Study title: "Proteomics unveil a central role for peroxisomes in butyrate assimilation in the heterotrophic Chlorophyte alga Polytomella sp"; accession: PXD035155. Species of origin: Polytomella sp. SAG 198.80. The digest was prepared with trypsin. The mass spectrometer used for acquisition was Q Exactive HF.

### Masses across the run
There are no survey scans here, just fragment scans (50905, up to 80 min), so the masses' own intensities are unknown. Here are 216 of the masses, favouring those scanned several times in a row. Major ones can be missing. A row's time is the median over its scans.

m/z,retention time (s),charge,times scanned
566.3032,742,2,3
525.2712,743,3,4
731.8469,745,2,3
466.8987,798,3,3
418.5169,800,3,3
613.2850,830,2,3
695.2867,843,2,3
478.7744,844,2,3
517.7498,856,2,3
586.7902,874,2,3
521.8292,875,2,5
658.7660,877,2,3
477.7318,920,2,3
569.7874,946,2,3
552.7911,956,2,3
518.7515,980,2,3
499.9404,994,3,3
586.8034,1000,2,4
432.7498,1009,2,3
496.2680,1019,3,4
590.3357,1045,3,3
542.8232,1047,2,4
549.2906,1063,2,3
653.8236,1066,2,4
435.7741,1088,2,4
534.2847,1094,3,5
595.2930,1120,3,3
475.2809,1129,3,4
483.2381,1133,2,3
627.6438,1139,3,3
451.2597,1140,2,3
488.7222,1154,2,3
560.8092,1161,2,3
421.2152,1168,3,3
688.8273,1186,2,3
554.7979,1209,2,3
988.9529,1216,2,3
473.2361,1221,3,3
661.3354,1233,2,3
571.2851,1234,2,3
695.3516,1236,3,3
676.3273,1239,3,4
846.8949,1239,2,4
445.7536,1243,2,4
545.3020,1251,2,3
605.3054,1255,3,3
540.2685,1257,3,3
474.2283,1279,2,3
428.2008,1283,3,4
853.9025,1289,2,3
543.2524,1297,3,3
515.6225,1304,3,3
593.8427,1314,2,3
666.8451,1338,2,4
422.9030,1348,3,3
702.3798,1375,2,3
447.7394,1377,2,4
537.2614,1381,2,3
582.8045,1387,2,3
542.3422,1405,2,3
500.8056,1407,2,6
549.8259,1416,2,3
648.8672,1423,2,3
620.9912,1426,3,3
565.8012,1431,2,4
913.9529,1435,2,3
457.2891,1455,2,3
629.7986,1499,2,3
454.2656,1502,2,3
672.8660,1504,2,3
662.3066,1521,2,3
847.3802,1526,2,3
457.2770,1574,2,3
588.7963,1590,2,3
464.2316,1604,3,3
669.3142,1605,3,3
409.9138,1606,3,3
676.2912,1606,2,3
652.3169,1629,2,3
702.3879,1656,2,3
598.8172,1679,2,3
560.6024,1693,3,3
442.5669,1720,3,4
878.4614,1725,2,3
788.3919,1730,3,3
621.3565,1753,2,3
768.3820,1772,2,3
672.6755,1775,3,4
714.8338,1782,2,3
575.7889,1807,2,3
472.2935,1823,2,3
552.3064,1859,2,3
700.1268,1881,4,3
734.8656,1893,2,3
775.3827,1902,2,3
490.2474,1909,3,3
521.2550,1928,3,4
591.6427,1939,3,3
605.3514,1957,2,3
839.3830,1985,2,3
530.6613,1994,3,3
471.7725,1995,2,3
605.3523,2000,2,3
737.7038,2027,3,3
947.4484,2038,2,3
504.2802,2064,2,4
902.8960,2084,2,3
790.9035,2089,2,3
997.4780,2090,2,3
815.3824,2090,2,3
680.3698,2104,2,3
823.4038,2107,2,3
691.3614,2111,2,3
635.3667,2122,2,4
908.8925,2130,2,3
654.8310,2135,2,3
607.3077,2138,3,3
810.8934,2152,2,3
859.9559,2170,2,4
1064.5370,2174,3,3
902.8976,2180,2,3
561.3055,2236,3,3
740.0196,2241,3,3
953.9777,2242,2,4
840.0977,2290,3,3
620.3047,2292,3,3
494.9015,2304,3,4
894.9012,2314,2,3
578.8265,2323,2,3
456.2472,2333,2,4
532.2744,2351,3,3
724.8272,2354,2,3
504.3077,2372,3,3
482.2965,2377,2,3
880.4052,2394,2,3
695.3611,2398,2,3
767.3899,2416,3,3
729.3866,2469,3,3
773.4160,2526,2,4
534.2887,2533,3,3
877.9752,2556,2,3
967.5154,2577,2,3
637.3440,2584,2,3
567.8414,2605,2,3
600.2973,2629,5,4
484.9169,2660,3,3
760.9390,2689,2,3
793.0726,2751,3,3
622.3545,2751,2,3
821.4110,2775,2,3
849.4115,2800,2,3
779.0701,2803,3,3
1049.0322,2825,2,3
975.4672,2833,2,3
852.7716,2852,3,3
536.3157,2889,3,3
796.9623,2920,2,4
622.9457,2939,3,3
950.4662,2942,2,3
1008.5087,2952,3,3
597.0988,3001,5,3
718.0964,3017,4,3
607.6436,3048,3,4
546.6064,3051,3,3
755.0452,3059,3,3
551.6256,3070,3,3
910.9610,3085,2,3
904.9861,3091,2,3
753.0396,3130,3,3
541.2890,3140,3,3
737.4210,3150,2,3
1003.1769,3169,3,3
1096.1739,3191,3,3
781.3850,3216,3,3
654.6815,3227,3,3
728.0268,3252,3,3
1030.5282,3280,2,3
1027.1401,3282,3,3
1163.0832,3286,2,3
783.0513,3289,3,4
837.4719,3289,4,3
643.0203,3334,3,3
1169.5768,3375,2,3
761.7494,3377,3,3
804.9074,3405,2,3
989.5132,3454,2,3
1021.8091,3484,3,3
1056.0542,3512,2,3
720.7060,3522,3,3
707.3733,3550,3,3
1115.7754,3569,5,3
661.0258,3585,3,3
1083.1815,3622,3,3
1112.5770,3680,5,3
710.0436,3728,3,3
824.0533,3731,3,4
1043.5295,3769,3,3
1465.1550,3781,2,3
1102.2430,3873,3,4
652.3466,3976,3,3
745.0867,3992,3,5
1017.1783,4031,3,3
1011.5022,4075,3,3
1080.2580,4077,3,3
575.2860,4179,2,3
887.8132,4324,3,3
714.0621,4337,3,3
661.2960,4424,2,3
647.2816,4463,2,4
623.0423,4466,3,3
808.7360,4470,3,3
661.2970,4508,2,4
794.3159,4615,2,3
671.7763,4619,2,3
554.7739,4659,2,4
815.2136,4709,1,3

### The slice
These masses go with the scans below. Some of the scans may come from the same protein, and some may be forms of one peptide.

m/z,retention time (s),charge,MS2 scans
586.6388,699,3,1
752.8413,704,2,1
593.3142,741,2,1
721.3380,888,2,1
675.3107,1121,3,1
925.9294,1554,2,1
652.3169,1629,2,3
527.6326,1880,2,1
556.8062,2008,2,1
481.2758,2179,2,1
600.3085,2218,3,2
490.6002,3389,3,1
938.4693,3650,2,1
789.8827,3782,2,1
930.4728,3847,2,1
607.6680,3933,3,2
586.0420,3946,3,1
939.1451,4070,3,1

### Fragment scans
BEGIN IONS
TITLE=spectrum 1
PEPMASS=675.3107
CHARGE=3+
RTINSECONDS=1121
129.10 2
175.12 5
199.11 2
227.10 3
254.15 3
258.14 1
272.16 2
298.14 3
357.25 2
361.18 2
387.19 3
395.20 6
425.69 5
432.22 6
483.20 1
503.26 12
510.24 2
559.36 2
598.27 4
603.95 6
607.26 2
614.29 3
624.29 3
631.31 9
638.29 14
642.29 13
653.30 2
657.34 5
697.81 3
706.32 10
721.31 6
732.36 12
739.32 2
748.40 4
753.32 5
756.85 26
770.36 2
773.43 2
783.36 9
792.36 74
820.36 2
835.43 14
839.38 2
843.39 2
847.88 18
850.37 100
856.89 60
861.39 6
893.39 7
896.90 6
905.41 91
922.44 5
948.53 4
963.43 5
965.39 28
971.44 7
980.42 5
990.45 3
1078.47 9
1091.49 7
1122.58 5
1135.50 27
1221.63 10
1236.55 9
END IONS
Peaks accounted for: no assignments
Possible sequences: no peptide assigned

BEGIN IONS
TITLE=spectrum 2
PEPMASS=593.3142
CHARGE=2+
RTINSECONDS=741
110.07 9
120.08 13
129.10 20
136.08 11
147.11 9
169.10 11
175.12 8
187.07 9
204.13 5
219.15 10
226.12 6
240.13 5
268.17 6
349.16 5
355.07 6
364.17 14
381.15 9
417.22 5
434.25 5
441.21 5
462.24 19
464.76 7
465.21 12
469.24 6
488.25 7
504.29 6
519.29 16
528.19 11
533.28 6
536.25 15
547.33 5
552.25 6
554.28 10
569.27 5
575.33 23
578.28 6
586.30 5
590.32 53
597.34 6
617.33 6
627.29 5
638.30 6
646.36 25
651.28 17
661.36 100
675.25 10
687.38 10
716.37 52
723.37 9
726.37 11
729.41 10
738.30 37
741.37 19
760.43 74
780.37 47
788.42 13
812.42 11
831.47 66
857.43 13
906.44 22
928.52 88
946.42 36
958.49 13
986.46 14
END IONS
Peaks accounted for:
mz,ion
175.12,y1
519.29,y5
590.32,y6
661.36,y7
760.43,y8
831.47,y9
928.52,y10
464.76,y10 2+
187.07,b2
240.13,int APA
268.17,int PAV
Possible sequences:
* GEAPAVAASASVR (firm, 99%)
Protein: W2 domain-containing protein (PPAR00522_LOCUS14831, A0A7S0V4U6, Polytomella parva)

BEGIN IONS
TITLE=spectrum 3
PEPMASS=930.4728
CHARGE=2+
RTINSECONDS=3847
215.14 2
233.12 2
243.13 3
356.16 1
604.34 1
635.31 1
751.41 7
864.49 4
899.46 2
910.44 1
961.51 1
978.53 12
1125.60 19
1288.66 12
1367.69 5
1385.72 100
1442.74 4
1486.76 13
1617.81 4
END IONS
Peaks accounted for:
mz,ion
604.34,y5
751.41,y6
864.49,y7
978.53,y8
1125.60,y9
1288.66,y10
1385.72,y11
1486.76,y12
1617.81,y13
243.13,b2
961.51,y8-NH3
356.16,b3-H2O
215.14,a2
Possible sequences:
* ELMTPYFNLFQSLTR (firm, 99%)
Protein: W2 domain-containing protein (PPAR00522_LOCUS14831, A0A7S0V4U6, Polytomella parva)

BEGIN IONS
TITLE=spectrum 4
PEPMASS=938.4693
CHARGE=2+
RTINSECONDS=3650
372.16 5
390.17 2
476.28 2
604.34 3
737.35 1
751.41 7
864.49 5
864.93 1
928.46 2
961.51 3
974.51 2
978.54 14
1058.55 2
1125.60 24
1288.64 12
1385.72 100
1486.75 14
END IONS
Compared with scan 3, the neutral mass is about 15.99 Da heavier. Recurring here: scan 3's y5, y6, y7, y8, y9, y11 and y12.
Peaks accounted for:
mz,ion
476.28,y4
604.34,y5
751.41,y6
864.49,y7
978.54,y8
1125.60,y9
1385.72,y11
1486.75,y12
390.17,b3
961.51,y8-NH3
864.93,y14-H2O 2+
372.16,b3-H2O
Possible sequences:
* ELM(ox)TPYFNLFQSLTR (firm, 99%)
Protein: W2 domain-containing protein (PPAR00522_LOCUS14831, A0A7S0V4U6, Polytomella parva)

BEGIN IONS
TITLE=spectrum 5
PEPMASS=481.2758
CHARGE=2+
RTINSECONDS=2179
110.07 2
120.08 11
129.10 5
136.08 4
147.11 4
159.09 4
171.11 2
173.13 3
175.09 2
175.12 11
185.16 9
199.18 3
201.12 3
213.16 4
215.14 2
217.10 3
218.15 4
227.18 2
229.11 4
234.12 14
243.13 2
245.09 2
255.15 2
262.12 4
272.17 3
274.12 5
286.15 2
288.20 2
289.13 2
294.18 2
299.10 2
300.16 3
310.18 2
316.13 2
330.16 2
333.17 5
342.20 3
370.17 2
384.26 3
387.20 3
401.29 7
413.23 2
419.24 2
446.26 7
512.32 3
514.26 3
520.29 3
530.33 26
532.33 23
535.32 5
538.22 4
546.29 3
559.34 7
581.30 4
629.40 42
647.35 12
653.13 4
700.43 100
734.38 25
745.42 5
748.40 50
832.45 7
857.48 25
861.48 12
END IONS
Peaks accounted for:
mz,ion
175.12,y1
288.20,y2
401.29,y3
530.33,y4
629.40,y5
700.43,y6
262.12,b2
384.26,y3-NH3
512.32,y4-H2O
245.09,b2-NH3
316.13,b3-NH3
234.12,a2
171.11,int AV
199.18,int LL-CO
215.14,int EL-CO
227.18,int LL
243.13,int EL
342.20,int VEL
120.08,immonium F
Possible sequences:
* NFAVELLR (firm, 99%)
Protein: Serine/threonine-protein kinase TOR (PPAR00522_LOCUS12789, A0A7S0V0L0, Polytomella parva)

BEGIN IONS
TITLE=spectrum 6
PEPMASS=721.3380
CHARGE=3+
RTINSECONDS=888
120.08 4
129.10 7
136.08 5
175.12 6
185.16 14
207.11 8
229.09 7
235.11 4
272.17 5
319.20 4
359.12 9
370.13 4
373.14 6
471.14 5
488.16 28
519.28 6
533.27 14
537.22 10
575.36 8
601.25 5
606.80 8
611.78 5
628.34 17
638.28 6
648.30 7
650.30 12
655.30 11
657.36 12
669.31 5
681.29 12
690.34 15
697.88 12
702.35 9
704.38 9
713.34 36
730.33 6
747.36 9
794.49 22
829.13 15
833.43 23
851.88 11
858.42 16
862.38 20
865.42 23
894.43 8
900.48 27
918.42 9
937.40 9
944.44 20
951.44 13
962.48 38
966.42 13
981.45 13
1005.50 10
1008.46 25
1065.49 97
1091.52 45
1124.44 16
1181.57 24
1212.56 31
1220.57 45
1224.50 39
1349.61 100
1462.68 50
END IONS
Peaks accounted for:
mz,ion
319.20,y3
575.36,y5
833.43,y7
962.48,y8
1091.52,y9
1220.57,y10
1349.61,y11
1462.68,y12
1008.46,b17 2+
129.10,y1-H2O
851.88,y14-NH3 2+
966.42,y16-H2O 2+
185.16,a2
359.12,int DDQ
373.14,int DQE
488.16,int DDQE
Possible sequences:
* VLDDQEIEEEEEEQKATK (firm, 99%)
Protein: Ribosomal eL28/Mak16 domain-containing protein (PPAR00522_LOCUS14511, A0A7S0V4J1, Polytomella parva)

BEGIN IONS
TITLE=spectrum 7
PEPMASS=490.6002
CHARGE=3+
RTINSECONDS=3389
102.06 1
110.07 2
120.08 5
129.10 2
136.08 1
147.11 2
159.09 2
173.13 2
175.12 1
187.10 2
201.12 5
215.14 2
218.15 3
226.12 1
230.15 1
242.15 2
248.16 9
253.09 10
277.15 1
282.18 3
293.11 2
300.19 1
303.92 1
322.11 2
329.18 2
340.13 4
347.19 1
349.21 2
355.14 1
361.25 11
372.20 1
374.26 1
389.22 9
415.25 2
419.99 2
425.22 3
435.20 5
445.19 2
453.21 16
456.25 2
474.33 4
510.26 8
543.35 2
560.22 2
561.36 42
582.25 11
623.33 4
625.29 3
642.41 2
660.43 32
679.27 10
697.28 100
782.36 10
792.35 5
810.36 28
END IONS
Peaks accounted for:
mz,ion
147.11,y1
248.16,y2
361.25,y3
474.33,y4
561.36,y5
660.43,y6
253.09,b2
340.13,b3
453.21,b4
582.25,b5
697.28,b6
810.36,b7
129.10,y1-H2O
230.15,y2-H2O
543.35,y5-H2O
642.41,y6-H2O
322.11,b3-H2O
435.20,b4-H2O
679.27,b6-H2O
792.35,b7-H2O
425.22,a4
782.36,a7
173.13,int SL-CO
201.12,int SL
215.14,int LT
282.18,int LVS-H2O
300.19,int LVS
415.25,int SILT
445.19,int DSLE
102.06,immonium E
110.07,immonium H
Possible sequences:
* HDSLEDLVSILTK (firm, 99%)
Protein: W2 domain-containing protein (PPAR00522_LOCUS14831, A0A7S0V4U6, Polytomella parva)

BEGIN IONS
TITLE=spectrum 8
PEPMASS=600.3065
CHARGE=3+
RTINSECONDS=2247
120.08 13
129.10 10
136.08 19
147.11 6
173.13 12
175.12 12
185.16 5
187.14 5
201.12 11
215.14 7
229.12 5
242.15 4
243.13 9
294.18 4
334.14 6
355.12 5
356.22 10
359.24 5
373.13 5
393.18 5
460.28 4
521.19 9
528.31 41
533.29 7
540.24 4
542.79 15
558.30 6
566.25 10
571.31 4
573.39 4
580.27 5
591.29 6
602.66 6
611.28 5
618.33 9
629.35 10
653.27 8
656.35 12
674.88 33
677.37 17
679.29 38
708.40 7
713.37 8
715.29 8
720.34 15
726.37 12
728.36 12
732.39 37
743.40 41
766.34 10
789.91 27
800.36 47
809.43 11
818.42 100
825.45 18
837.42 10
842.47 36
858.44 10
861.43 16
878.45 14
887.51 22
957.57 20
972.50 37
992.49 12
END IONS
Peaks accounted for:
mz,ion
175.12,y1
359.24,y3
460.28,y4
708.40,y6
618.33,y10 2+
674.88,y11 2+
732.39,y12 2+
789.91,y13 2+
818.42,y14 2+
120.08,immonium F
136.08,immonium Y
Possible sequences:
* YGDDLLREETFTALR (firm, 99%)
Protein: Serine/threonine-protein kinase TOR (PPAR00522_LOCUS12789, A0A7S0V0L0, Polytomella parva)

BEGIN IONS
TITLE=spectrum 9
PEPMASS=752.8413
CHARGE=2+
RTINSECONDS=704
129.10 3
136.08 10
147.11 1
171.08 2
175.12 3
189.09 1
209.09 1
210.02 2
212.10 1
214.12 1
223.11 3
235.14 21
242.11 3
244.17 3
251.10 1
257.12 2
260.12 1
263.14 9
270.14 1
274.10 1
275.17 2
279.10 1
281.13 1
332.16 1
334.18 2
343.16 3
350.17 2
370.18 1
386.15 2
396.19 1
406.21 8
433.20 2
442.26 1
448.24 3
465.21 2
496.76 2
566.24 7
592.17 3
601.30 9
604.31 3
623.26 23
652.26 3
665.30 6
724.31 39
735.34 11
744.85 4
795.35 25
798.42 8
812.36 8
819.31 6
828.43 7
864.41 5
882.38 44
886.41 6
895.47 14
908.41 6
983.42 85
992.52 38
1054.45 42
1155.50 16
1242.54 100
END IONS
Peaks accounted for:
mz,ion
147.11,y1
275.17,y3
406.21,y4
566.24,y5
623.26,y6
724.31,y7
795.35,y8
882.38,y9
983.42,y10
1054.45,y11
1155.50,y12
1242.54,y13
263.14,b2
350.17,b3
129.10,y1-H2O
332.16,b3-H2O
433.20,b4-H2O
864.41,b9-H2O
235.14,a2
171.08,int ST-H2O
189.09,int ST
242.11,int STA-H2O
260.12,int STA
136.08,immonium Y
Possible sequences:
* YVSTATSATGC(cam)MGAK (firm, 99%)
Protein: Uridine diphosphate glucose pyrophosphatase NUDT14 (PPAR00522_LOCUS682, A0A7S0UJ76, Polytomella parva)

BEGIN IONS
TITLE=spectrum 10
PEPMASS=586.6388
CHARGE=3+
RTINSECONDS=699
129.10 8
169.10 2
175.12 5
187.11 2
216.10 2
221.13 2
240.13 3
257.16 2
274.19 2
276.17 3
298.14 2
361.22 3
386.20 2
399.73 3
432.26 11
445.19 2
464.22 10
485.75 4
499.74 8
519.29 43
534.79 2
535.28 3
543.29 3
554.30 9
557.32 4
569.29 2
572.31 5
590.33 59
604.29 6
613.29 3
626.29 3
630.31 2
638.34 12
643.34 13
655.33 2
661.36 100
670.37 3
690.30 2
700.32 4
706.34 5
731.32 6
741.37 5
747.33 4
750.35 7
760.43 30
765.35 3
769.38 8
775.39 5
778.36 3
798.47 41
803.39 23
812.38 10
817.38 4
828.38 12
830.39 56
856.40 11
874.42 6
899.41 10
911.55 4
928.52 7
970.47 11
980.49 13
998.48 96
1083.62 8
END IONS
Against scan 2, this peptide measures about 572.28 Da heavier. Recurring here: that scan's y1, y5, y6, y7, y8 and y10.
Peaks accounted for:
mz,ion
175.12,y1
274.19,y2
361.22,y3
432.26,y4
519.29,y5
590.33,y6
661.36,y7
760.43,y8
928.52,y10
187.11,b2
445.19,b4
630.31,b6
830.39,b8
464.22,b9 2+
998.48,b10
499.74,b10 2+
257.16,y2-NH3
169.10,b2-H2O
298.14,b3-H2O
613.29,b6-NH3
812.38,b8-H2O
240.13,int APA
386.20,int KGEA
Possible sequences:
* VSEEKGEAPAVAASASVR (firm, 99%)
Protein: W2 domain-containing protein (PPAR00522_LOCUS14831, A0A7S0V4U6, Polytomella parva)

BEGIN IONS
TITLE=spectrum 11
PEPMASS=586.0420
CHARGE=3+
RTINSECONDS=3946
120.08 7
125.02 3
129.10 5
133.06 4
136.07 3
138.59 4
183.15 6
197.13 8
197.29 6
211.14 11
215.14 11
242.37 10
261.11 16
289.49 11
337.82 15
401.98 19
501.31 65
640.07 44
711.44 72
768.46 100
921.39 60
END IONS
Peaks accounted for:
mz,ion
501.31,y4
711.44,y6
768.46,y7
215.14,a2
183.15,int PL-CO
197.13,int PV
211.14,int PL
Possible sequences:
* IEPLLPVLLGPLVINR (tentative, 60%)
Protein: TOG domain-containing protein (PPAR00522_LOCUS19826, A0A7S0VRT2, Polytomella parva), if the peptide is right

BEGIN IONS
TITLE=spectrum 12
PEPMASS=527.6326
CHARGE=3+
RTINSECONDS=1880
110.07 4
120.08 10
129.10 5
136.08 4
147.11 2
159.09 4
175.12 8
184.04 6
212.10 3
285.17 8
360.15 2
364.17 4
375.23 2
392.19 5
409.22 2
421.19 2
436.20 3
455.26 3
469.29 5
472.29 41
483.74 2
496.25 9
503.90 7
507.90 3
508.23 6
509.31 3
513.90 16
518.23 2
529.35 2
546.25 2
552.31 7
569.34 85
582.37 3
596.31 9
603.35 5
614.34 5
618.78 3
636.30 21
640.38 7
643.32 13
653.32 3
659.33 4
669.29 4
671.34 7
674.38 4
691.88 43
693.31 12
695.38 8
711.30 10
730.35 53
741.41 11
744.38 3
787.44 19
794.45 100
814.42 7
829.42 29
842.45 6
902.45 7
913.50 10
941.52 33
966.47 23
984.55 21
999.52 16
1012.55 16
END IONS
Peaks accounted for:
mz,ion
175.12,y1
375.23,y3
472.29,y4
569.34,y5
285.17,y5 2+
640.38,y6
787.44,y7
999.52,y9
691.88,y12 2+
741.41,y13 2+
469.29,b4
582.37,b5
794.45,b7
941.52,b8
1012.55,b9
455.26,y4-NH3
552.31,y5-NH3
695.38,b13-NH3 2+
984.55,a9
360.15,int PDF
120.08,immonium F
Possible sequences:
* VVNRLPDFAPPSIR (firm, 99%)
Protein: W2 domain-containing protein (PPAR00522_LOCUS14831, A0A7S0V4U6, Polytomella parva)

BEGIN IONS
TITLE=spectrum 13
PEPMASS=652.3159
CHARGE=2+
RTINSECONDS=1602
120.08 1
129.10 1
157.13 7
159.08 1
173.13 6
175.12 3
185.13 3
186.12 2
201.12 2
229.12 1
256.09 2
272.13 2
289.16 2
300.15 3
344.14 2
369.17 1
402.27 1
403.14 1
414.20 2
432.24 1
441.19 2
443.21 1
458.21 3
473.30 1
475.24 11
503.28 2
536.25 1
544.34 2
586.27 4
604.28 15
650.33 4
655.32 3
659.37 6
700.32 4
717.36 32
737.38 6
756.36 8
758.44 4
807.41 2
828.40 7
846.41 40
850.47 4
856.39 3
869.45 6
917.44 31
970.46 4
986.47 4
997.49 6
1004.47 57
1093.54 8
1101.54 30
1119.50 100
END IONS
Peaks accounted for:
mz,ion
175.12,y1
289.16,y2
475.24,y3
604.28,y4
717.36,y5
846.41,y6
917.44,y7
1004.47,y8
1119.50,y9
185.13,b2
300.15,b3
272.13,y2-NH3
458.21,y3-NH3
586.27,y4-H2O
828.40,y6-H2O
986.47,y8-H2O
369.17,b4-H2O
157.13,a2
201.12,int LD-CO
229.12,int LD
403.14,int DSAE
443.21,int AELE
Possible sequences:
* ALDSAELEWNR (firm, 99%)
Protein: W2 domain-containing protein (PPAR00522_LOCUS14831, A0A7S0V4U6, Polytomella parva)

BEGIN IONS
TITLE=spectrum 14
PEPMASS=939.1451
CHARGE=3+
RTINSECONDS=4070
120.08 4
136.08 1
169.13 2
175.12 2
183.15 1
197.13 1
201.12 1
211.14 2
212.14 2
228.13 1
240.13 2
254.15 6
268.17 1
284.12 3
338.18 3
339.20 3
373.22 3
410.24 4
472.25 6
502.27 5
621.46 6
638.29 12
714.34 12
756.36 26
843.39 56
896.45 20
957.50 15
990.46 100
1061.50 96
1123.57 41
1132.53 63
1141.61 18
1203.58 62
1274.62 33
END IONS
Peaks accounted for:
mz,ion
175.12,y1
338.18,y2
756.36,y5
843.39,y6
990.46,y7
1061.50,y8
1132.53,y9
1203.58,y10
1274.62,y11
228.13,b3
1141.61,b12
638.29,y4-NH3
1123.57,b12-H2O
169.13,int VP-CO
183.15,int LP-CO
197.13,int VP
201.12,int TV
211.14,int LP
254.15,int PVG
268.17,int GLP
284.12,int PAD
339.20,int GLPA
120.08,immonium F
136.08,immonium Y
Possible sequences:
* GGLPADVM(ox)ALTVPVGFAAAAFSTW(diox)VYR (tentative, 40%)
Protein: Uncharacterized protein (PPAR00522_LOCUS21544, A0A7S0YQL0, Polytomella parva), if the peptide is right

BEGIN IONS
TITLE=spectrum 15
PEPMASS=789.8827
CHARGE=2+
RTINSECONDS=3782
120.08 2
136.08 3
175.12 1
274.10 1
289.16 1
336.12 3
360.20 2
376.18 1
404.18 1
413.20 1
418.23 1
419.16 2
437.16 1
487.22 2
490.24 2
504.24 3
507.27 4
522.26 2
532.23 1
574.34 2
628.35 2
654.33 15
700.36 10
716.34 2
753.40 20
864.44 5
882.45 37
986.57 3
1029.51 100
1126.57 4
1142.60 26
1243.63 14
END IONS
Peaks accounted for:
mz,ion
175.12,y1
289.16,y3
360.20,y4
507.27,y5
654.33,y6
753.40,y7
882.45,y8
1029.51,y9
1142.60,y10
336.12,b3
437.16,b4
490.24,y5-NH3
864.44,y8-H2O
419.16,b4-H2O
532.23,b5-H2O
274.10,int GDT
376.18,int FEV
120.08,immonium F
136.08,immonium Y
Possible sequences:
* YGDTLFEVFFAGGR (firm, 99%)
Protein: W2 domain-containing protein (PPAR00522_LOCUS14831, A0A7S0V4U6, Polytomella parva)

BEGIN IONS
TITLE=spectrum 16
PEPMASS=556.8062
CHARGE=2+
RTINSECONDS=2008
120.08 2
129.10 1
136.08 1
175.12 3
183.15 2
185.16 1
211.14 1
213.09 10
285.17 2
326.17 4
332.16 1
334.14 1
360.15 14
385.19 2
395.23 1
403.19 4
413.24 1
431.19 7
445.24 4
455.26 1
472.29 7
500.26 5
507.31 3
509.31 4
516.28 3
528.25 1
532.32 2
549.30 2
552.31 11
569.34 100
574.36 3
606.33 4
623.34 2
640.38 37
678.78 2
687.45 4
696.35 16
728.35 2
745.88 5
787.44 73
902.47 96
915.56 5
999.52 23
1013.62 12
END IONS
Compared with scan 12, this peptide measures about 468.28 Da lighter. Recurring here: that scan's y1, y4, y5, y5 2+, y6, y7 and y9. Moved by the same mass: scan 12's b7 to 326.17 (b3 here).
Peaks accounted for:
mz,ion
175.12,y1
472.29,y4
569.34,y5
285.17,y5 2+
640.38,y6
787.44,y7
902.47,y8
999.52,y9
500.26,y9 2+
211.14,b2
326.17,b3
455.26,y4-NH3
552.31,y5-NH3
623.34,y6-NH3
183.15,a2
213.09,int PD
334.14,int DFA
360.15,int PDF
395.23,int PPSI
431.19,int PDFA
120.08,immonium F
Possible sequences:
* LPDFAPPSIR (firm, 99%)
Protein: W2 domain-containing protein (PPAR00522_LOCUS14831, A0A7S0V4U6, Polytomella parva)

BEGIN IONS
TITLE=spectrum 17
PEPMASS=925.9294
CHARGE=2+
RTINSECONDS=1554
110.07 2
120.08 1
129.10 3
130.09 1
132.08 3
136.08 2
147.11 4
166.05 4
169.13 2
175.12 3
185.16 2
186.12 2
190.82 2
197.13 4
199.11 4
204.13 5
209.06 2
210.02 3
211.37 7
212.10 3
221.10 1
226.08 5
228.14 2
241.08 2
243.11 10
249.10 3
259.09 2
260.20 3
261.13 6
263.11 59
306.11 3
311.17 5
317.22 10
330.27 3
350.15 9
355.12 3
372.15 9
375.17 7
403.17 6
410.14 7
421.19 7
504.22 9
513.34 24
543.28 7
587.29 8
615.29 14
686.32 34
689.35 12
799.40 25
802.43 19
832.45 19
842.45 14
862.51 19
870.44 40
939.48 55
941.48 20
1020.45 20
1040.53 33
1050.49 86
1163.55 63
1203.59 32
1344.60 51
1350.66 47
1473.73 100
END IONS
Peaks accounted for:
mz,ion
147.11,y1
260.20,y2
317.22,y3
689.35,y6
802.43,y7
939.48,y8
1040.53,y9
1203.59,y10
1350.66,y11
243.11,b2
372.15,b3
129.10,y1-H2O
130.09,y1-NH3
543.28,y5-NH3
226.08,b2-NH3
355.12,b3-NH3
110.07,immonium H
120.08,immonium F
136.08,immonium Y
Possible sequences:
* NQEEFYTHLEENGLK (firm, 99%)
Protein: W2 domain-containing protein (PPAR00522_LOCUS14831, A0A7S0V4U6, Polytomella parva)

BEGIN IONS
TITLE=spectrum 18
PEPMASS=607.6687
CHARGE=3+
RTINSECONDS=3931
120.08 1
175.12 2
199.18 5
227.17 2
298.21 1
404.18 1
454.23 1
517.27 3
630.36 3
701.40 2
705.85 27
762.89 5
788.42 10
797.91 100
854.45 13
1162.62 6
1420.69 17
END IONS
Peaks accounted for:
mz,ion
175.12,y1
404.18,y3
517.27,y4
630.36,y5
701.40,y6
788.42,y7
1162.62,y10
705.85,y12 2+
797.91,y14 2+
854.45,y15 2+
227.17,b2
298.21,b3
199.18,a2
120.08,immonium F
Possible sequences:
* IIALPENIFSALLNDR with a sodium ion in place of a proton (+21.982 Da) (unlocalised) (good, 90%)
Protein: W2 domain-containing protein (PPAR00522_LOCUS14831, A0A7S0V4U6, Polytomella parva)

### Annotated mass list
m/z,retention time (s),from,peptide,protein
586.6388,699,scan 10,VSEEKGEAPAVAASASVR,W2 domain-containing protein (A0A7S0V4U6)
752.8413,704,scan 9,YVSTATSATGC(cam)MGAK,Uridine diphosphate glucose pyrophosphatase NUDT14 (A0A7S0UJ76)
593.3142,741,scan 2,GEAPAVAASASVR,W2 domain-containing protein (A0A7S0V4U6)
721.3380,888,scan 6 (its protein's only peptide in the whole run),VLDDQEIEEEEEEQKATK,Ribosomal eL28/Mak16 domain-containing protein (A0A7S0V4J1) (rests on one peptide)
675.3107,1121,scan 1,no label,-
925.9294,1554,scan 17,NQEEFYTHLEENGLK,W2 domain-containing protein (A0A7S0V4U6)
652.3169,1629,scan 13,ALDSAELEWNR,W2 domain-containing protein (A0A7S0V4U6)
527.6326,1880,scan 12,VVNRLPDFAPPSIR,W2 domain-containing protein (A0A7S0V4U6)
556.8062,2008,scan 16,LPDFAPPSIR,W2 domain-containing protein (A0A7S0V4U6)
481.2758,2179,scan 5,NFAVELLR,Serine/threonine-protein kinase TOR (A0A7S0V0L0)
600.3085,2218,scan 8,YGDDLLREETFTALR,Serine/threonine-protein kinase TOR (A0A7S0V0L0)
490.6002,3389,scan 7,HDSLEDLVSILTK,W2 domain-containing protein (A0A7S0V4U6)
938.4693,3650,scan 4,ELM(ox)TPYFNLFQSLTR,W2 domain-containing protein (A0A7S0V4U6)
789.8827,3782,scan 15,YGDTLFEVFFAGGR,W2 domain-containing protein (A0A7S0V4U6)
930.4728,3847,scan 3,ELMTPYFNLFQSLTR,W2 domain-containing protein (A0A7S0V4U6)
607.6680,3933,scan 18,IIALPENIFSALLNDR with a sodium ion in place of a proton (+21.982 Da) (unlocalised),W2 domain-containing protein (A0A7S0V4U6)
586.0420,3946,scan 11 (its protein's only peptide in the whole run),IEPLLPVLLGPLVINR (uncertain),"TOG domain-containing protein (A0A7S0VRT2), if the peptide is right (rests on one peptide)"
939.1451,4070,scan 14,GGLPADVM(ox)ALTVPVGFAAAAFSTW(diox)VYR (only a guess),"Uncharacterized protein (A0A7S0YQL0), if the peptide is right"

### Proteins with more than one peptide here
- Scans 2, 3, 4, 7, 10, 12, 13, 15, 16, 17 and 18: 10 peptides of W2 domain-containing protein (PPAR00522_LOCUS14831, A0A7S0V4U6, Polytomella parva). These scans cover residues 61-85, 122-154, 197-212, 233-245 and 248-276 of its 455 residues.
- Scans 5 and 8: 2 peptides of Serine/threonine-protein kinase TOR (PPAR00522_LOCUS12789, A0A7S0V0L0, Polytomella parva). These scans cover residues 98-112 and 431-438 of its 615 residues.